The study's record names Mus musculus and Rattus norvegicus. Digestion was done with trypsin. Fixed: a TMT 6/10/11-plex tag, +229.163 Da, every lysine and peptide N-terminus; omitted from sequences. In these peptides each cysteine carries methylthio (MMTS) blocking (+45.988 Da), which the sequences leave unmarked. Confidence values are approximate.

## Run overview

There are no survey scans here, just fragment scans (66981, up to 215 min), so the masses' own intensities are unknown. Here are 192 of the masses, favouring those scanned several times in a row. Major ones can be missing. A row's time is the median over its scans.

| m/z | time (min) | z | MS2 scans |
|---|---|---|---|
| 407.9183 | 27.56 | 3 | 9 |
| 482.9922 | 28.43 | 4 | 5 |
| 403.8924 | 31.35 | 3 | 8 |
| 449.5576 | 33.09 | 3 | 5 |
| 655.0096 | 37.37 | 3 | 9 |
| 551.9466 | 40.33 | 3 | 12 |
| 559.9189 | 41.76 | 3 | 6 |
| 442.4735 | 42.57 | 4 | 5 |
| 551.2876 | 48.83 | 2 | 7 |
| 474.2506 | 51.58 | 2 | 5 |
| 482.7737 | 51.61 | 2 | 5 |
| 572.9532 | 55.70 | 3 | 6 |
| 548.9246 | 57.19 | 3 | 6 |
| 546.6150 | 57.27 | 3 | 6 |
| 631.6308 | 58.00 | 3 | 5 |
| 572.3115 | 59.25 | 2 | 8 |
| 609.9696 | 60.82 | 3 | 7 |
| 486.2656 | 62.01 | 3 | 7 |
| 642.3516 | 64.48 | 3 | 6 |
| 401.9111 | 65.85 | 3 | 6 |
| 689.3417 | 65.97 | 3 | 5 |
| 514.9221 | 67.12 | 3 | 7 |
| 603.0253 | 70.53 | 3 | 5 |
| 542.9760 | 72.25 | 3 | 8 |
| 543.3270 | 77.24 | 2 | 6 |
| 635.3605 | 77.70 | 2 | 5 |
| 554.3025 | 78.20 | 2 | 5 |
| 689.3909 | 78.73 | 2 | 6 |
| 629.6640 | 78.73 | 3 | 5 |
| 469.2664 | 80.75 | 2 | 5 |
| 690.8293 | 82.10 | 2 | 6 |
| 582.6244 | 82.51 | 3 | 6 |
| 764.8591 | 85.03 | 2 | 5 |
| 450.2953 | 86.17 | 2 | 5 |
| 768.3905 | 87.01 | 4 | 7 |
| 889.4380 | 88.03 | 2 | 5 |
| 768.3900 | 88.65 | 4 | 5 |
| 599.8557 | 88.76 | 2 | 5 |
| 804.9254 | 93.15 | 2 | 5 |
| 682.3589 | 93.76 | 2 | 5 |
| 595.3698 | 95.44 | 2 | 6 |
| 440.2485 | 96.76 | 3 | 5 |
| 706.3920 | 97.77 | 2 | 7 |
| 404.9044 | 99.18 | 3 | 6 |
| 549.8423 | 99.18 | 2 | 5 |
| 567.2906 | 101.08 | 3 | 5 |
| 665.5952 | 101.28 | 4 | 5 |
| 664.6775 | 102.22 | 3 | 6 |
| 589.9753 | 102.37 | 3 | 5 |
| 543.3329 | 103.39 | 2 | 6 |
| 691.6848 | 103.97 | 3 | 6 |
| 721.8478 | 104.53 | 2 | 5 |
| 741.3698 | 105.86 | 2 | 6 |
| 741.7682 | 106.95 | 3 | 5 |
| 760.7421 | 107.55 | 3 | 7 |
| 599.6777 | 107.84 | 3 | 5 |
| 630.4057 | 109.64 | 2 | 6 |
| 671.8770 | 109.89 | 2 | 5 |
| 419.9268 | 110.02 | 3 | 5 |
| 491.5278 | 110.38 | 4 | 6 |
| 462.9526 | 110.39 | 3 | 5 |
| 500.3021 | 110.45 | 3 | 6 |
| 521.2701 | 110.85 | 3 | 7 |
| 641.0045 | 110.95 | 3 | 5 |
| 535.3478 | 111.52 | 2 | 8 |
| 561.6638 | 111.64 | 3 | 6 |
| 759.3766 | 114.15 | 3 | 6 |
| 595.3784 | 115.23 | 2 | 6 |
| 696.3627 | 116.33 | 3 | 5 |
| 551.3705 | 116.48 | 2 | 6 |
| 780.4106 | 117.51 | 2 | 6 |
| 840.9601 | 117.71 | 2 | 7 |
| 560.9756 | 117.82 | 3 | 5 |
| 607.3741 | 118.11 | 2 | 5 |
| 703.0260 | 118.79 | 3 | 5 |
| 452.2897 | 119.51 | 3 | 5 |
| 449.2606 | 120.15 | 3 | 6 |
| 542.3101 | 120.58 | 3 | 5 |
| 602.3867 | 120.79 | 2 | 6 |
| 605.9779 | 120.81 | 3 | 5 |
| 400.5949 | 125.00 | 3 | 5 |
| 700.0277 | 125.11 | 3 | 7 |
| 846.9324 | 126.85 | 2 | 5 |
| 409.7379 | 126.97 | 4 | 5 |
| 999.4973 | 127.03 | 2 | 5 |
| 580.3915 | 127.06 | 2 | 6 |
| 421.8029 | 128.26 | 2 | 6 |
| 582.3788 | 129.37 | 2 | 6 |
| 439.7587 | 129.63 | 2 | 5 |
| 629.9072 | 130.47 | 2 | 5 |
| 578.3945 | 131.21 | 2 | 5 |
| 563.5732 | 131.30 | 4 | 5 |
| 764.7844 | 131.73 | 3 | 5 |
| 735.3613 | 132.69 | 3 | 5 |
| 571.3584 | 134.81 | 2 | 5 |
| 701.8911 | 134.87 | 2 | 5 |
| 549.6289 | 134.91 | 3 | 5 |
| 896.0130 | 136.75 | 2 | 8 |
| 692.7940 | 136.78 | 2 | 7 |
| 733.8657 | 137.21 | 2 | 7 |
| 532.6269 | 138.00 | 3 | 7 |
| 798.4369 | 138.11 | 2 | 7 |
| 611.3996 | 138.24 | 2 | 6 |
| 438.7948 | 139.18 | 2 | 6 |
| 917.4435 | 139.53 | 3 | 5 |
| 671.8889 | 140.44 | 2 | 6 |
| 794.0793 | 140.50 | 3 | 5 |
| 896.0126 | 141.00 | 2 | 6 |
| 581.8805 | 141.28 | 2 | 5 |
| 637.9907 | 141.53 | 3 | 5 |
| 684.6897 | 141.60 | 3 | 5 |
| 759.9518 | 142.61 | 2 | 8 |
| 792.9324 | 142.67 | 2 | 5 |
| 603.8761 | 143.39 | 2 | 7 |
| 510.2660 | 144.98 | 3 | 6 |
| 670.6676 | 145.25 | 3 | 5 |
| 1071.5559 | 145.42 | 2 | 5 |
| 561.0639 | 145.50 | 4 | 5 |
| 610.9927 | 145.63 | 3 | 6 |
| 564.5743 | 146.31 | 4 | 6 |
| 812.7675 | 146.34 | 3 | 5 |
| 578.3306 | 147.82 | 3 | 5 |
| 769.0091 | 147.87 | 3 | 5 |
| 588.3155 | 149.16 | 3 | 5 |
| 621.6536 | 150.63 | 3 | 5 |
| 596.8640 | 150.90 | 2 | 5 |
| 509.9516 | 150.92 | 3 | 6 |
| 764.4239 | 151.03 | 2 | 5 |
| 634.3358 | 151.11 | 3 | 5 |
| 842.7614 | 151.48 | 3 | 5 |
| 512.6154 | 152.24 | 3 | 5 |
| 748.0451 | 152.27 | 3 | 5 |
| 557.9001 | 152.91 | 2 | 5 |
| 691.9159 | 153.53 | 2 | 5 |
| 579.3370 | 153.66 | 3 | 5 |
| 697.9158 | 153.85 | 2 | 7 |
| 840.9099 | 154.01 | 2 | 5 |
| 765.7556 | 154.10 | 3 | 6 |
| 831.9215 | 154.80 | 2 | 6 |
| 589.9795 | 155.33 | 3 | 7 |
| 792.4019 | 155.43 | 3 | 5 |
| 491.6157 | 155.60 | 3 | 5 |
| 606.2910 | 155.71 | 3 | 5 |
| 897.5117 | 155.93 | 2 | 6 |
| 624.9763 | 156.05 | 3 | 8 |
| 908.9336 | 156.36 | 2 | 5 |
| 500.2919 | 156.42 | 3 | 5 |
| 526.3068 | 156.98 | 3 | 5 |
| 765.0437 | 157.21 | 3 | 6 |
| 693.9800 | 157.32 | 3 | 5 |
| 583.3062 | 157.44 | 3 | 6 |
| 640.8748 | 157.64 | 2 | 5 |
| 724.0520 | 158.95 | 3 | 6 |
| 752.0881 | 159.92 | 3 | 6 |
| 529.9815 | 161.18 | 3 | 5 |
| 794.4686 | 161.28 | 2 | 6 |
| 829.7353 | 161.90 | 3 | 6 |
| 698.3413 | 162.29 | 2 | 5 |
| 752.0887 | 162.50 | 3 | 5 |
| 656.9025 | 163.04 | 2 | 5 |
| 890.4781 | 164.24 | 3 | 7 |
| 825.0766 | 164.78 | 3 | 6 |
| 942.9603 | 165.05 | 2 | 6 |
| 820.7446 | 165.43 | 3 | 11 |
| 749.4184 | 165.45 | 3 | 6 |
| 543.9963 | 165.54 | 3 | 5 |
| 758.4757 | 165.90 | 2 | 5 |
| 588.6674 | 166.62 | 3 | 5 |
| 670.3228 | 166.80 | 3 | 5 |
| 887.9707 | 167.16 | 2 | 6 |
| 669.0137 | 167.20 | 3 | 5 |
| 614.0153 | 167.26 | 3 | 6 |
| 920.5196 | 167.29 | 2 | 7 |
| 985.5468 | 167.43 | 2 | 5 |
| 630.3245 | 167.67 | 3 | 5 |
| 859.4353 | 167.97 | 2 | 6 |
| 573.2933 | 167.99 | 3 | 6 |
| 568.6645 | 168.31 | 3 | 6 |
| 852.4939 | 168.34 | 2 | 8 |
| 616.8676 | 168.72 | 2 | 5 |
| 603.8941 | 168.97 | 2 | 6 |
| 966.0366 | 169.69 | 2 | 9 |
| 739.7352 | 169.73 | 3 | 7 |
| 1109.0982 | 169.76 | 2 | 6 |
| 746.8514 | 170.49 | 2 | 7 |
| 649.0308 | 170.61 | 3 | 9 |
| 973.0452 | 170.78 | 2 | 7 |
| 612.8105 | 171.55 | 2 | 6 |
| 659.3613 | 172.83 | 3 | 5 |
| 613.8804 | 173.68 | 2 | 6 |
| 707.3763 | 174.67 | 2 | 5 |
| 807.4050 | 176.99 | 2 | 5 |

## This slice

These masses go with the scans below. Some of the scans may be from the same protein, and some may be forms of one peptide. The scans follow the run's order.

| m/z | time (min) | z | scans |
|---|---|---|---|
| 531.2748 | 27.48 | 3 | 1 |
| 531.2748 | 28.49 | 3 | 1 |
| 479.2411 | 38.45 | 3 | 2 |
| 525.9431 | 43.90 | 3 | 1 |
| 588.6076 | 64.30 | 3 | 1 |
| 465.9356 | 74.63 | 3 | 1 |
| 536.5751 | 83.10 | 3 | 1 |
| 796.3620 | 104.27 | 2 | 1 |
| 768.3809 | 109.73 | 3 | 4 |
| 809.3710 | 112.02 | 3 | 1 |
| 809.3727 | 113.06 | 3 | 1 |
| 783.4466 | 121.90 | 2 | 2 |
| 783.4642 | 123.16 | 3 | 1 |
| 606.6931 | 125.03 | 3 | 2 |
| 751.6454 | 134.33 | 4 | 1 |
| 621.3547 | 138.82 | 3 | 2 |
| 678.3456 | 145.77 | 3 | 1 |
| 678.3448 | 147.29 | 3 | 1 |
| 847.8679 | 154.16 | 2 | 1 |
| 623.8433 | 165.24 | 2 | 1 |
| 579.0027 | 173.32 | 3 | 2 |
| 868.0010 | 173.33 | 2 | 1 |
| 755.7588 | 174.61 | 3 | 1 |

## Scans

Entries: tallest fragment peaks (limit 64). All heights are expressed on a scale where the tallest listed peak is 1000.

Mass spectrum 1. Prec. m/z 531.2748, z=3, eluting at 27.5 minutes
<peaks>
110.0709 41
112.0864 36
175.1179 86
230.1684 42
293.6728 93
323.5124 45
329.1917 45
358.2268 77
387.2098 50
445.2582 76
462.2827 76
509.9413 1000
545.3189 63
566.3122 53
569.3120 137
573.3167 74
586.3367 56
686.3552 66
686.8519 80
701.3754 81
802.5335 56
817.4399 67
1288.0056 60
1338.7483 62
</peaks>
Peptide: GASQAGM(+15.99)SAPGTRR
Est. probability: 0.99
Assignments: 175.1179: y1; 586.3367: y5; 293.6728: y5^2; 329.1917: y6^2; 358.2268: b2; 445.2582: b3; 573.3167: b4; 701.3754: b6; 569.3120: y5-NH3; 545.3189: a4; 509.9413: precursor-CH4SO^3; 112.0864: imm. R-NH3; 230.1684: intact tag

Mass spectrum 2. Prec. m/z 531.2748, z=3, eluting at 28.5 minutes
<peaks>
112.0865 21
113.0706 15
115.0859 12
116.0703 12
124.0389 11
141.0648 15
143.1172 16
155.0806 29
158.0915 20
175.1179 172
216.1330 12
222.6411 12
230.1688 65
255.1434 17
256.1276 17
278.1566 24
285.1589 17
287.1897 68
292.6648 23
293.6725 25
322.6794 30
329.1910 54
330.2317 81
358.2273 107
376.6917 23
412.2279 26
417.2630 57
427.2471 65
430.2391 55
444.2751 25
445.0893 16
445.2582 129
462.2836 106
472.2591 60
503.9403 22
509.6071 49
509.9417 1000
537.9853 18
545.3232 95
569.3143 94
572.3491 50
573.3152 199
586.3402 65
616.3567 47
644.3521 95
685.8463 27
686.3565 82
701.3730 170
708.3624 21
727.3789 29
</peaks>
Same precursor as scan 1. Shared peaks include that scan's b2, b3, b4, b6, y1, y5, y5^2 and y6^2.
Peptide: GASQAGM(+15.99)SAPGTRR
Est. probability: 0.99
Assignments: 175.1179: y1; 586.3402: y5; 293.6725: y5^2; 329.1910: y6^2; 287.1897: b1; 358.2273: b2; 445.2582: b3; 573.3152: b4; 644.3521: b5; 701.3730: b6; 158.0915: y1-NH3; 472.2591: y4-NH3; 569.3143: y5-NH3; 285.1589: y5-NH3^2; 727.3789: y7-NH3; 427.2471: b3-H2O; 330.2317: a2; 417.2630: a3; 545.3232: a4; 616.3567: a5; 509.9417: precursor-CH4SO^3; 155.0806: int(PG); 256.1276: int(SAP); 412.2279: int(PGTR); 112.0865: imm. R-NH3; 230.1688: intact tag

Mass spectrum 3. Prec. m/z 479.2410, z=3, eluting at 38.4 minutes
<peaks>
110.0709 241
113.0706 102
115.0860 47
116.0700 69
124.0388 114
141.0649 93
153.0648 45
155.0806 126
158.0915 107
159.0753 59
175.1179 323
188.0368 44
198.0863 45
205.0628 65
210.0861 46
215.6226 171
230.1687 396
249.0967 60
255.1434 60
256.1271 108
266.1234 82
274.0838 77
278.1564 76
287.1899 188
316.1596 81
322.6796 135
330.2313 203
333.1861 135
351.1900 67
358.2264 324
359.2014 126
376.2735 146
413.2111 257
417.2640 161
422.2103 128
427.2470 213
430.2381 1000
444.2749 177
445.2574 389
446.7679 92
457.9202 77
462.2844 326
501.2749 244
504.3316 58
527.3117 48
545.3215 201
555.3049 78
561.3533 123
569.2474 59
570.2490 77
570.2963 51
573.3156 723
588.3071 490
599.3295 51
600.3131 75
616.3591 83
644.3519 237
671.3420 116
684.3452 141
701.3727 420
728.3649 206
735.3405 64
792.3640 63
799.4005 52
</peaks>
Compared with scan 1, the neutral mass is about 156.10 Da lighter. Shared peaks include that scan's b2, b3, b4, b6 and y1. Shifted by that mass, divided by the ion's charge: scan 1's y5 to 430.2381 (y4 here), y5^2 to 215.6226 (y4^2 here).
Peptide: GASQAGM(+15.99)SAPGTR
Est. probability: 0.99
Assignments: 175.1179: y1; 333.1861: y3; 430.2381: y4; 215.6226: y4^2; 501.2749: y5; 588.3071: y6; 735.3405: y7; 792.3640: y8; 287.1899: b1; 358.2264: b2; 445.2574: b3; 573.3156: b4; 644.3519: b5; 701.3727: b6; 158.0915: y1-NH3; 316.1596: y3-NH3; 413.2111: y4-NH3; 570.2963: y6-H2O; 671.3420: y7-CH4SO; 728.3649: y8-CH4SO; 799.4005: y9-CH4SO; 427.2470: b3-H2O; 555.3049: b4-H2O; 684.3452: b6-NH3; 330.2313: a2; 417.2640: a3; 545.3215: a4; 616.3591: a5; 141.0649: int(AS-H2O); 155.0806: int(PG); 159.0753: int(AS); 205.0628: int(GM(+15.99)); 256.1271: int(SAP); 230.1687: intact tag

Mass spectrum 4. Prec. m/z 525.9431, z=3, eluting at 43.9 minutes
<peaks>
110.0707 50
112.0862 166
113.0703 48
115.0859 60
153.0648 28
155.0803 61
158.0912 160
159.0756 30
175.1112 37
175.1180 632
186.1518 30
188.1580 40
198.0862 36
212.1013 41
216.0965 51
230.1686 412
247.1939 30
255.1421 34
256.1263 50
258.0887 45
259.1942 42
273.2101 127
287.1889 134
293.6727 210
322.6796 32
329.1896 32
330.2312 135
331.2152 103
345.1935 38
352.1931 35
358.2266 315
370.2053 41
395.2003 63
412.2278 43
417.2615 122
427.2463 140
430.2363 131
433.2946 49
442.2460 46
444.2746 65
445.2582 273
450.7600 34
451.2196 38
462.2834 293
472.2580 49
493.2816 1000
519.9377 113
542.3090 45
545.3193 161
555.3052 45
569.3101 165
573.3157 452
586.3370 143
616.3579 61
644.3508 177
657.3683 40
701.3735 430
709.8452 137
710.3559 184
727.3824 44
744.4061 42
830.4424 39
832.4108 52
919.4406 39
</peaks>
Against scan 1, this peptide measures about 16.00 Da lighter. Recurring here: scan 1's b2, b3, b4, b6, y1, y5, y5^2 and y6^2.
Peptide: GASQAGMSAPGTRR
Est. probability: 0.99
Assignments: 175.1180: y1; 331.2152: y2; 586.3370: y5; 293.6727: y5^2; 657.3683: y6; 329.1896: y6^2; 744.4061: y7; 287.1889: b1; 358.2266: b2; 445.2582: b3; 573.3157: b4; 644.3508: b5; 701.3735: b6; 832.4108: b7; 919.4406: b8; 158.0912: y1-NH3; 472.2580: y4-NH3; 569.3101: y5-NH3; 727.3824: y7-NH3; 427.2463: b3-H2O; 555.3052: b4-H2O; 259.1942: a1; 330.2312: a2; 417.2615: a3; 545.3193: a4; 616.3579: a5; 519.9377: precursor-H2O^3; 155.0803: int(PG); 159.0756: int(AS); 198.0862: int(SQ-H2O); 216.0965: int(SQ); 256.1263: int(SAP); 412.2278: int(PGTR); 112.0862: imm. R-NH3; 230.1686: intact tag

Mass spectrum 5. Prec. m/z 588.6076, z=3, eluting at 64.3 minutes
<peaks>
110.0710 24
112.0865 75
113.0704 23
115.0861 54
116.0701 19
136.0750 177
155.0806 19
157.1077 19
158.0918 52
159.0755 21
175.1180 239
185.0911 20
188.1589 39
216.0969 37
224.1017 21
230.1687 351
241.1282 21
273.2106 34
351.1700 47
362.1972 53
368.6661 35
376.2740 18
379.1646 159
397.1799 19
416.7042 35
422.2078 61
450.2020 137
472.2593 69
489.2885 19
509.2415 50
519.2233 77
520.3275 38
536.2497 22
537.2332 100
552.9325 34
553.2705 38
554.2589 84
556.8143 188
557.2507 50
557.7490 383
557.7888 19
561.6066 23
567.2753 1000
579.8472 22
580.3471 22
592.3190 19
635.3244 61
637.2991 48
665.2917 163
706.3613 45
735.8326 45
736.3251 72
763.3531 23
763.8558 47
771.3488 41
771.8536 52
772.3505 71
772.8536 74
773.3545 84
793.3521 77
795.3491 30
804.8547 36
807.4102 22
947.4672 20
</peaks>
Peptide: CASQAGM(+15.99)TAYGTRR
Est. probability: 0.99
Assignments: 175.1180: y1; 489.2885: y4; 362.1972: y6^2; 379.1646: b1; 450.2020: b2; 537.2332: b3; 665.2917: b4; 736.3251: b5; 793.3521: b6; 795.3491: b13^2; 157.1077: y1-H2O; 158.0918: y1-NH3; 472.2593: y4-NH3; 635.3244: y5-NH3; 706.3613: y6-NH3; 807.4102: y7-NH3; 519.2233: b3-H2O; 351.1700: a1; 422.2078: a2; 509.2415: a3; 637.2991: a4; 567.2753: precursor-CH4SO^3; 112.0865: imm. R-NH3; 136.0750: imm. Y; 230.1687: intact tag

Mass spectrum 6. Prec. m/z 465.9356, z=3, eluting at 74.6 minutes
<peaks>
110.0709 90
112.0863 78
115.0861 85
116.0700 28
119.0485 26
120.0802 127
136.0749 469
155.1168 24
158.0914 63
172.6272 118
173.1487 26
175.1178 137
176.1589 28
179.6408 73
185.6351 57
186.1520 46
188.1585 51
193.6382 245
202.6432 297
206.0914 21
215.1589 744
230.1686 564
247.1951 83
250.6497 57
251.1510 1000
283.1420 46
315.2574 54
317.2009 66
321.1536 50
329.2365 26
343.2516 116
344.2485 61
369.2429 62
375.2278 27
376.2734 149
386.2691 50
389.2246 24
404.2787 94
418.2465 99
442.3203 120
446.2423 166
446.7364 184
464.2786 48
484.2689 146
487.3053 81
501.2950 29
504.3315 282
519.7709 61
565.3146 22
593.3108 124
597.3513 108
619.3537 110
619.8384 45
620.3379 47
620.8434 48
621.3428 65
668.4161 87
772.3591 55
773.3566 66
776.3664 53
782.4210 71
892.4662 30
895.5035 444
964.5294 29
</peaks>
Peptide: RDIYDQK
Est. probability: 0.99
Assignments: 376.2734: y1; 504.3315: y2; 619.3537: y3; 782.4210: y4; 895.5035: y5; 386.2691: b1; 193.6382: b1^2; 501.2950: b2; 251.1510: b2^2; 389.2246: b4^2; 892.4662: b5; 446.7364: b5^2; 487.3053: y2-NH3; 484.2689: b2-NH3; 597.3513: b3-NH3; 112.0863: imm. R-NH3; 136.0749: imm. Y; 230.1686: intact tag

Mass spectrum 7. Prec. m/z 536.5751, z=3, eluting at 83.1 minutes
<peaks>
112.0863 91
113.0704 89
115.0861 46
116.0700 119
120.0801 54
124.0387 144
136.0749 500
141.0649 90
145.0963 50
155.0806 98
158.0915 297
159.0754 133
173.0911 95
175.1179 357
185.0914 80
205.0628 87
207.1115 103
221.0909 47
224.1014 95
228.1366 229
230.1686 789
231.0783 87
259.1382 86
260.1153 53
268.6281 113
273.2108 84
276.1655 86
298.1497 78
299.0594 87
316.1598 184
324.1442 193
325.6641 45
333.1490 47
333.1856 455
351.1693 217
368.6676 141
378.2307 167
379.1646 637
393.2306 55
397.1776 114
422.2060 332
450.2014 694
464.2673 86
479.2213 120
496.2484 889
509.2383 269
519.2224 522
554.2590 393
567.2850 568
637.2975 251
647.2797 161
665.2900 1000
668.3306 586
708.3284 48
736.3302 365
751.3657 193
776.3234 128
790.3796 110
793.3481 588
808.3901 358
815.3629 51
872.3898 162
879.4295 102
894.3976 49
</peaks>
Relative to scan 5, the neutral mass is about 156.10 Da lighter. The peaks in common include scan 5's b1, b2, b4, b5, b6 and y1. Shifted by that mass: scan 5's y4 to 333.1856 (y3 here).
Peptide: CASQAGM(+15.99)TAYGTR
Est. probability: 0.99
Assignments: 175.1179: y1; 276.1655: y2; 333.1856: y3; 496.2484: y4; 567.2850: y5; 668.3306: y6; 815.3629: y7; 872.3898: y8; 379.1646: b1; 450.2014: b2; 665.2900: b4; 736.3302: b5; 793.3481: b6; 158.0915: y1-NH3; 259.1382: y2-NH3; 316.1598: y3-NH3; 479.2213: y4-NH3; 325.6641: y6-H2O^2; 751.3657: y7-CH4SO; 808.3901: y8-CH4SO; 879.4295: y9-CH4SO; 519.2224: b3-H2O; 647.2797: b4-H2O; 776.3234: b6-NH3; 351.1693: a1; 422.2060: a2; 509.2383: a3; 637.2975: a4; 708.3284: a5; 141.0649: int(AS-H2O); 145.0963: int(TA-CO); 155.0806: int(TA-H2O); 159.0754: int(AS); 173.0911: int(TA); 205.0628: int(GM(+15.99)); 221.0909: int(YG); 112.0863: imm. R-NH3; 136.0749: imm. Y; 230.1686: intact tag

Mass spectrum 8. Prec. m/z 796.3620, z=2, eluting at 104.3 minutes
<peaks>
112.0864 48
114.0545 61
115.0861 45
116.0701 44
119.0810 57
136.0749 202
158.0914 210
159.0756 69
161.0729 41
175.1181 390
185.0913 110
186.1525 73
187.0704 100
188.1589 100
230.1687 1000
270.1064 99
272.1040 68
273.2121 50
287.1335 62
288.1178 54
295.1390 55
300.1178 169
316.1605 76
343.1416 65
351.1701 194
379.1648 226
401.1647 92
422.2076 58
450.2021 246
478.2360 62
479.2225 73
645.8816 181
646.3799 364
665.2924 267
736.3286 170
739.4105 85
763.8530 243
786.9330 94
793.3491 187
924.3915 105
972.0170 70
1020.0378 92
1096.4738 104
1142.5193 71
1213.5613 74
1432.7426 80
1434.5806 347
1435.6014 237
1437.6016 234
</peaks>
Relative to scan 7, this peptide measures about 15.99 Da lighter. Recurring here: scan 7's b1, b2, b4, b5, b6 and y1.
Peptide: CASQAGMTAYGTR
Est. probability: 0.99
Assignments: 175.1181: y1; 1142.5193: y11; 1213.5613: y12; 379.1648: b1; 450.2021: b2; 665.2924: b4; 736.3286: b5; 793.3491: b6; 924.3915: b7; 1096.4738: b9; 158.0914: y1-NH3; 316.1605: y3-NH3; 478.2360: y4-H2O; 479.2225: y4-NH3; 351.1701: a1; 422.2076: a2; 287.1335: int(ASQ); 112.0864: imm. R-NH3; 136.0749: imm. Y; 230.1687: intact tag

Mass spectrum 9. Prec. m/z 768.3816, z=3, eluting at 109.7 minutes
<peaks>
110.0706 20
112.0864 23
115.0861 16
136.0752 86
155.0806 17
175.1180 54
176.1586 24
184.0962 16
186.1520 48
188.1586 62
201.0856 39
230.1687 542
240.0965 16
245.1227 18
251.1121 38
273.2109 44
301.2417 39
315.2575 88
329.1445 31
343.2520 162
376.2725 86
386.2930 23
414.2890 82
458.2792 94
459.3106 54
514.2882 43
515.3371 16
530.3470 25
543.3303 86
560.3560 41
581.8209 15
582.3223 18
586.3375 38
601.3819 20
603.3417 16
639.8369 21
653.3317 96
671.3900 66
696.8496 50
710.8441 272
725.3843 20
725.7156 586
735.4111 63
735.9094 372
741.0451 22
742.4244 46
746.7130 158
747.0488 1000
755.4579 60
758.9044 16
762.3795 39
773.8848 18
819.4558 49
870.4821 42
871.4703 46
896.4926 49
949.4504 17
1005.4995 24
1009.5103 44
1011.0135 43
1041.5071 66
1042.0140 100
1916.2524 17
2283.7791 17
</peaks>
Peptide: no confident match

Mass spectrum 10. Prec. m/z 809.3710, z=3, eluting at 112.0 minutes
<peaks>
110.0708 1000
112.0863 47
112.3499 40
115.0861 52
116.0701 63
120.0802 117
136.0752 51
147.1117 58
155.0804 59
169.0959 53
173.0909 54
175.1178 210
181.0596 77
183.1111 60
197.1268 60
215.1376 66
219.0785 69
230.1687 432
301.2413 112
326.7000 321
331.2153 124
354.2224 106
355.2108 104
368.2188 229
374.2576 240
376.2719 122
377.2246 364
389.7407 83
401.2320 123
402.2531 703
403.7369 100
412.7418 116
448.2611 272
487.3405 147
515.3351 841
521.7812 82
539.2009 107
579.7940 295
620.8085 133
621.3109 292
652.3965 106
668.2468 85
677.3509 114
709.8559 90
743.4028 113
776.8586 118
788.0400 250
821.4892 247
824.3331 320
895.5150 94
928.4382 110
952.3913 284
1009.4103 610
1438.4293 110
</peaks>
Peptide: TAIHTAAM(+15.99)DM(+15.99)LGGAGVESQCR
Est. probability: 0.99
Assignments: 175.1178: y1; 539.2009: y4; 668.2468: y5; 824.3331: y7; 952.3913: y9; 1009.4103: y10; 331.2153: b1; 402.2531: b2; 515.3351: b3; 652.3965: b4; 326.7000: b4^2; 377.2246: b5^2; 412.7418: b6^2; 895.5150: b7; 448.2611: b7^2; 521.7812: b8^2; 368.2188: b5-H2O^2; 403.7369: b6-H2O^2; 374.2576: a2; 487.3405: a3; 788.0400: precursor-CH4SO^3; 155.0804: int(TA-H2O); 173.0909: int(TA); 219.0785: int(AM(+15.99)); 110.0708: imm. H; 112.0863: imm. R-NH3; 230.1687: intact tag

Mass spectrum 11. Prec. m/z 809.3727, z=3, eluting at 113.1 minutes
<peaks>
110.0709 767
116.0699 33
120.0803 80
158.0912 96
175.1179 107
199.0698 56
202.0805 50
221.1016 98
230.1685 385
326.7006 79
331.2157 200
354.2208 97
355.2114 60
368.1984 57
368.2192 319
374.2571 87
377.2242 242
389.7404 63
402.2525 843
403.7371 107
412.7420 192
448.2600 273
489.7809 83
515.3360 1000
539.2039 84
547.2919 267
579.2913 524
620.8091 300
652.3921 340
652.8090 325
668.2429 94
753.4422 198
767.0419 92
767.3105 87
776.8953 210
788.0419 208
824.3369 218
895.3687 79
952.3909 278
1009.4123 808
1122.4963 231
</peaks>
Same precursor as scan 10. Recurring here: that scan's b6^2, b7^2, y1, y4, y5, y7, y9 and y10.
Peptide: TAIHTAAM(+15.99)DM(+15.99)LGGAGVESQCR
Est. probability: 0.99
Assignments: 175.1179: y1; 539.2039: y4; 668.2429: y5; 767.3105: y6; 824.3369: y7; 895.3687: y8; 952.3909: y9; 1009.4123: y10; 1122.4963: y11; 331.2157: b1; 402.2525: b2; 515.3360: b3; 652.3921: b4; 326.7006: b4^2; 753.4422: b5; 377.2242: b5^2; 412.7420: b6^2; 448.2600: b7^2; 579.2913: b9^2; 652.8090: b10^2; 158.0912: y1-NH3; 368.2192: b5-H2O^2; 403.7371: b6-H2O^2; 374.2571: a2; 788.0419: precursor-CH4SO^3; 110.0709: imm. H; 230.1685: intact tag

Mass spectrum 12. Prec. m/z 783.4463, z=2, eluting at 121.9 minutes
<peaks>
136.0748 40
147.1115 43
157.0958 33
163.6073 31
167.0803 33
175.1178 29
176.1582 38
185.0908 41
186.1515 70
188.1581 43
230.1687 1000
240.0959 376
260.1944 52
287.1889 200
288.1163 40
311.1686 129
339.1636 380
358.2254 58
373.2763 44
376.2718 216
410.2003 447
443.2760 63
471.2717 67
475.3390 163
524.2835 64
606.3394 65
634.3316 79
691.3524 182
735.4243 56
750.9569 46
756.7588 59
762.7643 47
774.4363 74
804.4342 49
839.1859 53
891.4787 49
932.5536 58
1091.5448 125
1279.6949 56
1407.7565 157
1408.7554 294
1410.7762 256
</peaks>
Peptide: GPSYGLSAEVK
Est. probability: 0.99
Assignments: 376.2718: y1; 475.3390: y2; 932.5536: y7; 1279.6949: y10; 287.1889: b1; 471.2717: b3; 634.3316: b4; 691.3524: b5; 804.4342: b6; 1091.5448: b9; 443.2760: a3; 606.3394: a4; 774.4363: precursor-H2O^2; 288.1163: int(SAE); 136.0748: imm. Y; 230.1687: intact tag

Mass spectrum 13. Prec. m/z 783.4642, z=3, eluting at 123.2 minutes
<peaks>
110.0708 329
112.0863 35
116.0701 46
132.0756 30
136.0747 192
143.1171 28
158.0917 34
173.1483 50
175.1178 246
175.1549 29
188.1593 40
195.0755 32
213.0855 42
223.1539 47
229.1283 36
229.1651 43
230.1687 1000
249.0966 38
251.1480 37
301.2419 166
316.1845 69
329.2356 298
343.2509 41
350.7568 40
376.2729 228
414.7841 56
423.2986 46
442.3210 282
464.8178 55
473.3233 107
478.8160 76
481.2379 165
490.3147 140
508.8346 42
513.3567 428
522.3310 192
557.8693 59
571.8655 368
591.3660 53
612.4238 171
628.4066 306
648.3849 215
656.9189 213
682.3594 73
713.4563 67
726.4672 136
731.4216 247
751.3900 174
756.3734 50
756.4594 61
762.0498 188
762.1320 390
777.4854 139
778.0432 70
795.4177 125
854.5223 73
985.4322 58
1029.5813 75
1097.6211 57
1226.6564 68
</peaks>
Peptide: LKAGQSVIGLQM(+15.99)GTNK
Est. probability: 0.99
Assignments: 376.2729: y1; 490.3147: y2; 591.3660: y3; 648.3849: y4; 795.4177: y5; 343.2509: b1; 350.7568: b2^2; 414.7841: b4^2; 478.8160: b5^2; 522.3310: b6^2; 571.8655: b7^2; 628.4066: b8^2; 656.9189: b9^2; 713.4563: b10^2; 777.4854: b11^2; 316.1845: y4-NH3^2; 731.4216: y5-CH4SO; 1029.5813: y8-CH4SO; 762.1320: precursor-CH4SO^3; 230.1687: intact tag

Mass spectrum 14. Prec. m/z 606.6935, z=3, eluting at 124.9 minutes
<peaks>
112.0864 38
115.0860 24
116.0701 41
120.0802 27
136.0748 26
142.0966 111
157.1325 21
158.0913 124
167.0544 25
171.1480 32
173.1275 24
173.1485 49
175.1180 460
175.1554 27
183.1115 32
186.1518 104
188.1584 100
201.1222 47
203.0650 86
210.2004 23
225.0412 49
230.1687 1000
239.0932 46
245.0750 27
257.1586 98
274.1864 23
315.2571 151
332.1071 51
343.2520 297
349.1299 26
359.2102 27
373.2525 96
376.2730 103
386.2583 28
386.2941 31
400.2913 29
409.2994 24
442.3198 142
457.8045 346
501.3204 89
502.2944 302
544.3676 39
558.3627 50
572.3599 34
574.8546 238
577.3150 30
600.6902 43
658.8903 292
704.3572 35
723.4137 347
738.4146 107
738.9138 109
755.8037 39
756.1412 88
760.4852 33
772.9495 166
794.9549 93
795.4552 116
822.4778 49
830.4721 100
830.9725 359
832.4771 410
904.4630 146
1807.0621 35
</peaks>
Peptide: IVKDSLSDEVVR
Est. probability: 0.99
Assignments: 175.1180: y1; 274.1864: y2; 373.2525: y3; 502.2944: y4; 704.3572: y6; 904.4630: y8; 738.4146: y11^2; 343.2520: b1; 442.3198: b2; 400.2913: b3^2; 457.8045: b4^2; 501.3204: b5^2; 658.8903: b8^2; 723.4137: b9^2; 772.9495: b10^2; 822.4778: b11^2; 158.0913: y1-NH3; 257.1586: y2-NH3; 315.2571: a1; 600.6902: precursor-H2O^3; 173.1275: int(SL-CO); 183.1115: int(SL-H2O); 201.1222: int(SL); 203.0650: int(DS); 245.0750: int(DE); 332.1071: int(SDE); 572.3599: int(VKD); 112.0864: imm. R-NH3; 230.1687: intact tag; 738.9138: y11^2 isotope

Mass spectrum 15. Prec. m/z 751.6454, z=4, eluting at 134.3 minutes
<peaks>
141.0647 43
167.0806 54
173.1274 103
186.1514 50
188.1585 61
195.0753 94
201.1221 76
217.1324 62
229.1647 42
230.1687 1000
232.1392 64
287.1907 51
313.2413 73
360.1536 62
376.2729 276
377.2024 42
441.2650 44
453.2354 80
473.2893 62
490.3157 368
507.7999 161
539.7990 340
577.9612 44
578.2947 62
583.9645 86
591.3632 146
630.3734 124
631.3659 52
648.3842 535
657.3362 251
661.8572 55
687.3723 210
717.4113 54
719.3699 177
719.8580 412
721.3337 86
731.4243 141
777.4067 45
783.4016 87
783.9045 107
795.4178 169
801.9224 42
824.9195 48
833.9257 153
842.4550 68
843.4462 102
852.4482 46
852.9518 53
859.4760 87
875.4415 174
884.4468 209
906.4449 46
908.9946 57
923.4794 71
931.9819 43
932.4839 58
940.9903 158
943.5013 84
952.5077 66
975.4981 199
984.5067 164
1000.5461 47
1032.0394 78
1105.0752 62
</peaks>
Peptide: M(+15.99)QTDKPFDQTTISLQM(+15.99)GTNK
Est. probability: 0.99
Assignments: 376.2729: y1; 490.3157: y2; 591.3632: y3; 648.3842: y4; 795.4178: y5; 923.4794: y6; 377.2024: b1; 721.3337: b4; 539.7990: b5^2; 661.8572: b7^2; 719.3699: b8^2; 783.4016: b9^2; 833.9257: b10^2; 884.4468: b11^2; 940.9903: b12^2; 984.5067: b13^2; 1105.0752: b15^2; 473.2893: y2-NH3; 630.3734: y4-H2O; 731.4243: y5-CH4SO; 777.4067: y5-H2O; 859.4760: y6-CH4SO; 906.4449: y6-NH3; 453.2354: y6-H2O^2; 441.2650: b2-CH4SO; 657.3362: b4-CH4SO; 824.9195: b10-H2O^2; 875.4415: b11-H2O^2; 931.9819: b12-H2O^2; 932.4839: b12-NH3^2; 975.4981: b13-H2O^2; 1032.0394: b14-H2O^2; 173.1274: int(IS-CO); 201.1221: int(IS); 360.1536: int(PFD); 717.4113: int(DKPF); 230.1687: intact tag; 783.9045: b9^2 isotope

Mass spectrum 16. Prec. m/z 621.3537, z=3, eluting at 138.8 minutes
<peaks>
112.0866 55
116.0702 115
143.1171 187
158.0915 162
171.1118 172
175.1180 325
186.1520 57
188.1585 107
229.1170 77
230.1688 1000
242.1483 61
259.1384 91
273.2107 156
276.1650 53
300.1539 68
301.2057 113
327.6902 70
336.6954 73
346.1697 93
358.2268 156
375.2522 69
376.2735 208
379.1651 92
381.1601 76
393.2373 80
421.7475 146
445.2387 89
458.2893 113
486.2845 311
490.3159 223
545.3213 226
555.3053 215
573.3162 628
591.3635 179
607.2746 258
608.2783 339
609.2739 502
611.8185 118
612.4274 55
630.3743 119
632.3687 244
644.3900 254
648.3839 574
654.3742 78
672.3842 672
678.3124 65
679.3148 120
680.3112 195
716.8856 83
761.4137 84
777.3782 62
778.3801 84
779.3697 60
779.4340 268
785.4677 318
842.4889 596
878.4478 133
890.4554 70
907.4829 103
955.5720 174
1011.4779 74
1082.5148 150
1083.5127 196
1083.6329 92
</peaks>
Compared with scan 13, this peptide measures about 486.33 Da lighter. Recurring here: that scan's y1, y2, y3 and y4.
Peptide: AGQSVIGLQMGTNK
Est. probability: 0.99
Assignments: 376.2735: y1; 490.3159: y2; 591.3635: y3; 648.3839: y4; 907.4829: y6; 301.2057: b1; 358.2268: b2; 486.2845: b3; 573.3162: b4; 672.3842: b5; 785.4677: b6; 842.4889: b7; 955.5720: b8; 1083.6329: b9; 630.3743: y4-H2O; 761.4137: y5-H2O; 890.4554: y6-NH3; 445.2387: y6-H2O^2; 555.3053: b4-H2O; 654.3742: b5-H2O; 273.2107: a1; 458.2893: a3; 545.3213: a4; 644.3900: a5; 143.1171: int(IG-CO); 171.1118: int(IG); 242.1483: int(LQ); 230.1688: intact tag
Probable co-eluting peptide: CLDAVVSTR, 2+, precursor 619.82. Ions: 175.1180: y1; 276.1650: y2; 607.2746: b3; 632.3687: y6; 678.3124: b4; 777.3782: b5

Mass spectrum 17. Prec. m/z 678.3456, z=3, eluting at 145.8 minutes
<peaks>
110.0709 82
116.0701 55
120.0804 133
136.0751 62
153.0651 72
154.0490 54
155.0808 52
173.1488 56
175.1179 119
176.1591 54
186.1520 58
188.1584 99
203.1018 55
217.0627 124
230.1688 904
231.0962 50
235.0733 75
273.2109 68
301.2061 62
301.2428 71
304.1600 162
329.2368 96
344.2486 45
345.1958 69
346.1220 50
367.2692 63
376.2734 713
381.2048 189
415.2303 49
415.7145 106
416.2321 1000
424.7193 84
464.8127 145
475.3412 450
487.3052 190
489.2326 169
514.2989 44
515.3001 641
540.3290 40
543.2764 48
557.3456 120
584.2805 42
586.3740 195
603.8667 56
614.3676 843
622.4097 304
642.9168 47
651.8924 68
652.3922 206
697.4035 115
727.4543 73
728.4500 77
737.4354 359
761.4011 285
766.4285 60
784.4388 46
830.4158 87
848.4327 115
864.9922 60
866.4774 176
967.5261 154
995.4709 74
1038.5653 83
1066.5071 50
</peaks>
Peptide: ADVVM(+15.99)SM(+15.99)ATEDFVK
Est. probability: 0.99
Assignments: 376.2734: y1; 475.3412: y2; 622.4097: y3; 737.4354: y4; 866.4774: y5; 967.5261: y6; 1038.5653: y7; 301.2061: b1; 416.2321: b2; 515.3001: b3; 614.3676: b4; 761.4011: b5; 848.4327: b6; 995.4709: b7; 1066.5071: b8; 697.4035: b5-CH4SO; 784.4388: b6-CH4SO; 830.4158: b6-H2O; 273.2109: a1; 487.3052: a3; 586.3740: a4; 203.1018: int(TE-CO); 217.0627: int(M(+15.99)S-H2O); 231.0962: int(TE); 235.0733: int(M(+15.99)S); 346.1220: int(TED); 120.0804: imm. F; 230.1688: intact tag

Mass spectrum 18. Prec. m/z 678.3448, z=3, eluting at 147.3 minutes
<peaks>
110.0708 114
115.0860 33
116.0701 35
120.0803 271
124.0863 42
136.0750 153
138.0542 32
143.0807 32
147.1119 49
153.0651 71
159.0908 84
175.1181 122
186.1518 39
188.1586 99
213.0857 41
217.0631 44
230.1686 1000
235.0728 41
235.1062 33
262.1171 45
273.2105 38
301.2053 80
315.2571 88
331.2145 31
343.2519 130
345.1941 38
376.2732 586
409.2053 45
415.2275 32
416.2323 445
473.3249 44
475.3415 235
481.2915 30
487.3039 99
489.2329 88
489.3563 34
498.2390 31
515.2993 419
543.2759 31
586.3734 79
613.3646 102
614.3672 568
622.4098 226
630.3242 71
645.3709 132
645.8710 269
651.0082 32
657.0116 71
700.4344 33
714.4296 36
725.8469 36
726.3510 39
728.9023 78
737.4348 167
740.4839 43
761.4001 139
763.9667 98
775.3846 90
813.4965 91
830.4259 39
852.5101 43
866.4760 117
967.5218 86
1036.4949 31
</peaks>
Same precursor as scan 17, but 2 min later. The peaks in common include that scan's b4, b5, y1, y2, y3, y4, y5 and y6.
Peptide: ADVVM(+15.99)SM(+15.99)ATEDFVK
Est. probability: 0.99
Assignments: 376.2732: y1; 475.3415: y2; 622.4098: y3; 737.4348: y4; 866.4760: y5; 967.5218: y6; 301.2053: b1; 416.2323: b2; 515.2993: b3; 614.3672: b4; 761.4001: b5; 830.4259: b6-H2O; 273.2105: a1; 487.3039: a3; 586.3734: a4; 657.0116: precursor-CH4SO^3; 217.0631: int(M(+15.99)S-H2O); 235.0728: int(M(+15.99)S); 120.0803: imm. F; 230.1686: intact tag

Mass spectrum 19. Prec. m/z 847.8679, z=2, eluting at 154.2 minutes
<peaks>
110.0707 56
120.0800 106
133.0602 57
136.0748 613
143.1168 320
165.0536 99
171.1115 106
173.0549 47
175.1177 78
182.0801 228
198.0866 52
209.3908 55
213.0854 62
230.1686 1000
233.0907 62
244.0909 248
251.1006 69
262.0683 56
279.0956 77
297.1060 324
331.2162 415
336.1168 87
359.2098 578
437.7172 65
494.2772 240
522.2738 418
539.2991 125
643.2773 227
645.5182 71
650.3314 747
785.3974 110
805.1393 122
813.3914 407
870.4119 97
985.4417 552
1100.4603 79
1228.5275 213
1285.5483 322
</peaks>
Peptide: EYQYGDDQGIDY
Est. probability: 0.99
Assignments: 182.0801: y1; 297.1060: y2; 359.2098: b1; 522.2738: b2; 650.3314: b3; 813.3914: b4; 870.4119: b5; 985.4417: b6; 1100.4603: b7; 1228.5275: b8; 1285.5483: b9; 279.0956: y2-H2O; 331.2162: a1; 494.2772: a2; 785.3974: a4; 143.1168: int(GI-CO); 171.1115: int(GI); 173.0549: int(GD); 244.0909: int(DQ); 336.1168: int(YGD); 136.0748: imm. Y; 230.1686: intact tag

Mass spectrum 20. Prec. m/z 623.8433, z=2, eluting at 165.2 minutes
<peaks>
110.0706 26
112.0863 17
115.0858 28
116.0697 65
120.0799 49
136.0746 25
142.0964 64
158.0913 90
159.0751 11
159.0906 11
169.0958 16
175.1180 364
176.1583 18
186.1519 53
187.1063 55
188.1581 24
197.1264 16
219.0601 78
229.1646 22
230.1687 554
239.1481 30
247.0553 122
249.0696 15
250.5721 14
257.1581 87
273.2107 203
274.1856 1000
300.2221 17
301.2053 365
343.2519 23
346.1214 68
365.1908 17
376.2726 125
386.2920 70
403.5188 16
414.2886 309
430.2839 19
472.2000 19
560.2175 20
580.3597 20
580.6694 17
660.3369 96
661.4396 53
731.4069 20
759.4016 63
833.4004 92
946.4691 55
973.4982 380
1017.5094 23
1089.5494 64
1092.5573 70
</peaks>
Peptide: ALPCVVDVR
Est. probability: 0.99
Assignments: 175.1180: y1; 274.1856: y2; 833.4004: y7; 301.2053: b1; 414.2886: b2; 660.3369: b4; 759.4016: b5; 973.4982: b7; 158.0913: y1-NH3; 257.1581: y2-NH3; 273.2107: a1; 386.2920: a2; 731.4069: a5; 219.0601: int(PC-CO); 247.0553: int(PC); 249.0696: int(CV); 346.1214: int(PCV); 560.2175: int(PCVVD); 112.0863: imm. R-NH3; 230.1687: intact tag

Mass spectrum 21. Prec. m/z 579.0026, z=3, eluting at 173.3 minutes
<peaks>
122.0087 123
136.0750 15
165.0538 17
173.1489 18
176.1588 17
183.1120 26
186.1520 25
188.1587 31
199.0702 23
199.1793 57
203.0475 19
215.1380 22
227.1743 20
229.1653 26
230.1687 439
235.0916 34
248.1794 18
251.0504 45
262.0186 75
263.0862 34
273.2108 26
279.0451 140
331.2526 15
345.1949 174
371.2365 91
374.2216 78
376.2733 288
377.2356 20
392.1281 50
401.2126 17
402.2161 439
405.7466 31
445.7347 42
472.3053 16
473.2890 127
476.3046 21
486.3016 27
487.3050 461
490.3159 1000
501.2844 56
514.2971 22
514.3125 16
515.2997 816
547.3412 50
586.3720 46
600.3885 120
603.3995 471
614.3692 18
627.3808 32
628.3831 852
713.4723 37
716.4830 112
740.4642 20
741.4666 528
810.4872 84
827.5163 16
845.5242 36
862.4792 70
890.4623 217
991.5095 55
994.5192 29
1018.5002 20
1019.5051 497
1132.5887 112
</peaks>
Peptide: DGIILCELINK
Est. probability: 0.90
Assignments: 376.2733: y1; 490.3159: y2; 603.3995: y3; 716.4830: y4; 845.5242: y5; 994.5192: y6; 345.1949: b1; 402.2161: b2; 515.2997: b3; 628.3831: b4; 741.4666: b5; 890.4623: b6; 1019.5051: b7; 1132.5887: b8; 472.3053: y2-H2O; 473.2890: y2-NH3; 586.3720: y3-NH3; 827.5163: y5-H2O; 374.2216: a2; 487.3050: a3; 600.3885: a4; 713.4723: a5; 991.5095: a7; 199.1793: int(II-CO); 227.1743: int(II); 235.0916: int(LC-CO); 251.0504: int(CE-CO); 263.0862: int(LC); 279.0451: int(CE); 392.1281: int(LCE); 230.1687: intact tag

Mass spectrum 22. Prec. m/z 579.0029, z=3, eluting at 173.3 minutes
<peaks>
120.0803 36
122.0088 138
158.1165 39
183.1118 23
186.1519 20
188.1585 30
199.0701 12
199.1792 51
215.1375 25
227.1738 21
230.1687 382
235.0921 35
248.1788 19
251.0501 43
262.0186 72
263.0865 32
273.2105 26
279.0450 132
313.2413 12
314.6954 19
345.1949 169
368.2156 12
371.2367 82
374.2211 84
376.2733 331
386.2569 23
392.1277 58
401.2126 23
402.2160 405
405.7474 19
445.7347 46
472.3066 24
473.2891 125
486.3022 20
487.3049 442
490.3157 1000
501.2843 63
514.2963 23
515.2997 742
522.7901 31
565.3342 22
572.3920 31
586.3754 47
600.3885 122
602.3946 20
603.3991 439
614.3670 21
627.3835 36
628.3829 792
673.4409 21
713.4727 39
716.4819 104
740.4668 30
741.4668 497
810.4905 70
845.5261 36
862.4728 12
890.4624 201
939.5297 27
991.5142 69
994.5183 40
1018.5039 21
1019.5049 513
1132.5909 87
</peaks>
Same precursor as scan 21 and at about the same time. Recurring here: scan 21's b7, b8, y1, y2, y3, y4, y5 and y6.
Peptide: DGIILCELINK
Est. probability: 0.90
Assignments: 376.2733: y1; 490.3157: y2; 603.3991: y3; 716.4819: y4; 845.5261: y5; 994.5183: y6; 345.1949: b1; 402.2160: b2; 515.2997: b3; 628.3829: b4; 741.4668: b5; 890.4624: b6; 1019.5049: b7; 1132.5909: b8; 472.3066: y2-H2O; 473.2891: y2-NH3; 586.3754: y3-NH3; 374.2211: a2; 487.3049: a3; 600.3885: a4; 713.4727: a5; 862.4728: a6; 991.5142: a7; 199.1792: int(II-CO); 227.1738: int(II); 235.0921: int(LC-CO); 251.0501: int(CE-CO); 263.0865: int(LC); 279.0450: int(CE); 392.1277: int(LCE); 230.1687: intact tag

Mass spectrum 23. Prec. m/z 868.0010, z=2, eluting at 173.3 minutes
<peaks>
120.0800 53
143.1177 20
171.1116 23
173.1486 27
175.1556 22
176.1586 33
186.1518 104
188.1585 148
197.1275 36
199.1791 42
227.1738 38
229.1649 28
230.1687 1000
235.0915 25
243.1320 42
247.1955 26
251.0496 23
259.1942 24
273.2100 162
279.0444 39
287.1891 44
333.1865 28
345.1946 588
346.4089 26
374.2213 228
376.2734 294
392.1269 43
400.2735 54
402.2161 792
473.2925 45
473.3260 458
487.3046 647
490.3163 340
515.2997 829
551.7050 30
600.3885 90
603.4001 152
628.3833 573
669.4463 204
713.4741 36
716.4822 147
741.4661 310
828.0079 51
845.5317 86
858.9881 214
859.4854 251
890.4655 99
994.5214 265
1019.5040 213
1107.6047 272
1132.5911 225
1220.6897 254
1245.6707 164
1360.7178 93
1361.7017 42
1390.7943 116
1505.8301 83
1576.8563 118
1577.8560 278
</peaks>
The same neutral mass as scan 22, in a different charge state and at about the same time. The peaks in common include that scan's b7, b8, y1, y2, y3, y4, y5 and y6.
Peptide: DGIILCELINK
Est. probability: 0.90
Assignments: 376.2734: y1; 490.3163: y2; 603.4001: y3; 716.4822: y4; 845.5317: y5; 994.5214: y6; 1107.6047: y7; 1220.6897: y8; 1390.7943: y10; 345.1946: b1; 402.2161: b2; 515.2997: b3; 628.3833: b4; 741.4661: b5; 890.4655: b6; 1019.5040: b7; 1132.5911: b8; 1245.6707: b9; 473.2925: y2-NH3; 374.2213: a2; 487.3046: a3; 600.3885: a4; 713.4741: a5; 858.9881: precursor-H2O^2; 859.4854: precursor-NH3^2; 143.1177: int(GI-CO); 171.1116: int(GI); 199.1791: int(II-CO); 227.1738: int(II); 243.1320: int(EL); 251.0496: int(CE-CO); 279.0444: int(CE); 392.1269: int(LCE); 230.1687: intact tag

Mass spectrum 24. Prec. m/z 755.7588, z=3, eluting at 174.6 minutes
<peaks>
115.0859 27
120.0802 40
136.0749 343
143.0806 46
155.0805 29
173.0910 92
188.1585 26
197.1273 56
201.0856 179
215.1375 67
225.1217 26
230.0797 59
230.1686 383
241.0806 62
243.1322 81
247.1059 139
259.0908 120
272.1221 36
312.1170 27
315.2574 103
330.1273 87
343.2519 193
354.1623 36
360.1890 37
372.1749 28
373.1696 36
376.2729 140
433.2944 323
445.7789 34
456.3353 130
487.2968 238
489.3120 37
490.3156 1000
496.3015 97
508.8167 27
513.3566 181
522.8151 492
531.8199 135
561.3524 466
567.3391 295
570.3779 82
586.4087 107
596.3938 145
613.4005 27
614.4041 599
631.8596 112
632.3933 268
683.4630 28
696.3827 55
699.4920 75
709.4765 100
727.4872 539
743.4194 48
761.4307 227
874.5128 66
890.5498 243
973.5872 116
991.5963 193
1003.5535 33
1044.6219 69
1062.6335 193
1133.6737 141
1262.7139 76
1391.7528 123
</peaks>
Peptide: LLGTIYTAAEEIEAAGGK
Est. probability: 0.99
Assignments: 376.2729: y1; 433.2944: y2; 490.3156: y3; 561.3524: y4; 632.3933: y5; 761.4307: y6; 874.5128: y7; 1003.5535: y8; 343.2519: b1; 456.3353: b2; 513.3566: b3; 614.4041: b4; 727.4872: b5; 890.5498: b6; 991.5963: b7; 1062.6335: b8; 1133.6737: b9; 1262.7139: b10; 1391.7528: b11; 743.4194: y6-H2O; 596.3938: b4-H2O; 709.4765: b5-H2O; 973.5872: b7-H2O; 1044.6219: b8-H2O; 315.2574: a1; 586.4087: a4; 699.4920: a5; 115.0859: int(AA-CO); 143.0806: int(AA); 155.0805: int(TA-H2O); 173.0910: int(TA); 197.1273: int(TI-H2O); 201.0856: int(AE); 215.1375: int(TI); 225.1217: int(EI-H2O); 241.0806: int(EE-H2O); 243.1322: int(EI); 259.0908: int(EE); 272.1221: int(AAE); 312.1170: int(AEE-H2O); 330.1273: int(AEE); 354.1623: int(EEI-H2O); 372.1749: int(EEI); 373.1696: int(TAAE); 136.0749: imm. Y; 230.1686: intact tag

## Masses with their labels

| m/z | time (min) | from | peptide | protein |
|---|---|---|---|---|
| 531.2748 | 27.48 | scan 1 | GASQAGM(+15.99)SAPGTRR | Cnn3 |
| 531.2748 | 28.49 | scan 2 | GASQAGM(+15.99)SAPGTRR | Cnn3 |
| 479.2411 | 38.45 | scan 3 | GASQAGM(+15.99)SAPGTR | Cnn3 |
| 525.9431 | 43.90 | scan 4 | GASQAGMSAPGTRR | Cnn3 |
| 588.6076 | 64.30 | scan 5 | CASQAGM(+15.99)TAYGTRR | Cnn3 |
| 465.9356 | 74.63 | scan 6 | RDIYDQK | Cnn3 |
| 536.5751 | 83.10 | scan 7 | CASQAGM(+15.99)TAYGTR | Cnn3 |
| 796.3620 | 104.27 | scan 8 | CASQAGMTAYGTR | Cnn3 |
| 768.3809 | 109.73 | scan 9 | not assigned | - |
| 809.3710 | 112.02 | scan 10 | TAIHTAAM(+15.99)DM(+15.99)LGGAGVESQCR | Hsdl2 |
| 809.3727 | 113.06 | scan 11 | TAIHTAAM(+15.99)DM(+15.99)LGGAGVESQCR | Hsdl2 |
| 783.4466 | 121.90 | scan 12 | GPSYGLSAEVK | Cnn3 (or a close relative) |
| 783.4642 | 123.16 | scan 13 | LKAGQSVIGLQM(+15.99)GTNK | Cnn3 |
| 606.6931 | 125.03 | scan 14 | IVKDSLSDEVVR | Hsdl2 |
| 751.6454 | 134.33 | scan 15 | M(+15.99)QTDKPFDQTTISLQM(+15.99)GTNK | Cnn3 |
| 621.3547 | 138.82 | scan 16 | AGQSVIGLQMGTNK | Cnn3 |
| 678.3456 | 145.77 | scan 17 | ADVVM(+15.99)SM(+15.99)ATEDFVK | Hsdl2 |
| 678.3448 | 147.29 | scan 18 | ADVVM(+15.99)SM(+15.99)ATEDFVK | Hsdl2 |
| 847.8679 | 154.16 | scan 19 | EYQYGDDQGIDY | Cnn3 |
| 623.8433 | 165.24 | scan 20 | ALPCVVDVR | Hsdl2 |
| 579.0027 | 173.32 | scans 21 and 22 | DGIILCELINK | Cnn3 |
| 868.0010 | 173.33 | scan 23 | DGIILCELINK | Cnn3 |
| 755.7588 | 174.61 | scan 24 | LLGTIYTAAEEIEAAGGK | Hsdl2 |

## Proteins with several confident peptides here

- Scans 1, 2, 3, 4, 5, 6, 7, 8, 12, 13, 15, 16, 19, 21, 22 and 23: 11 peptides of Calponin-3 (Cnn3, P37397, Rattus norvegicus). These scans cover residues 7-17, 54-64, 157-186, 193-232 and 319-330 of its 330 residues. 1 of the peptides could also come from a close relative.
- Scans 10, 11, 14, 17, 18, 20 and 24: 5 peptides of Hydroxysteroid dehydrogenase-like protein 2 (Hsdl2, Q4V8F9, Rattus norvegicus). These scans cover residues 50-76, 199-219, 422-433 and 471-484 of its 524 residues.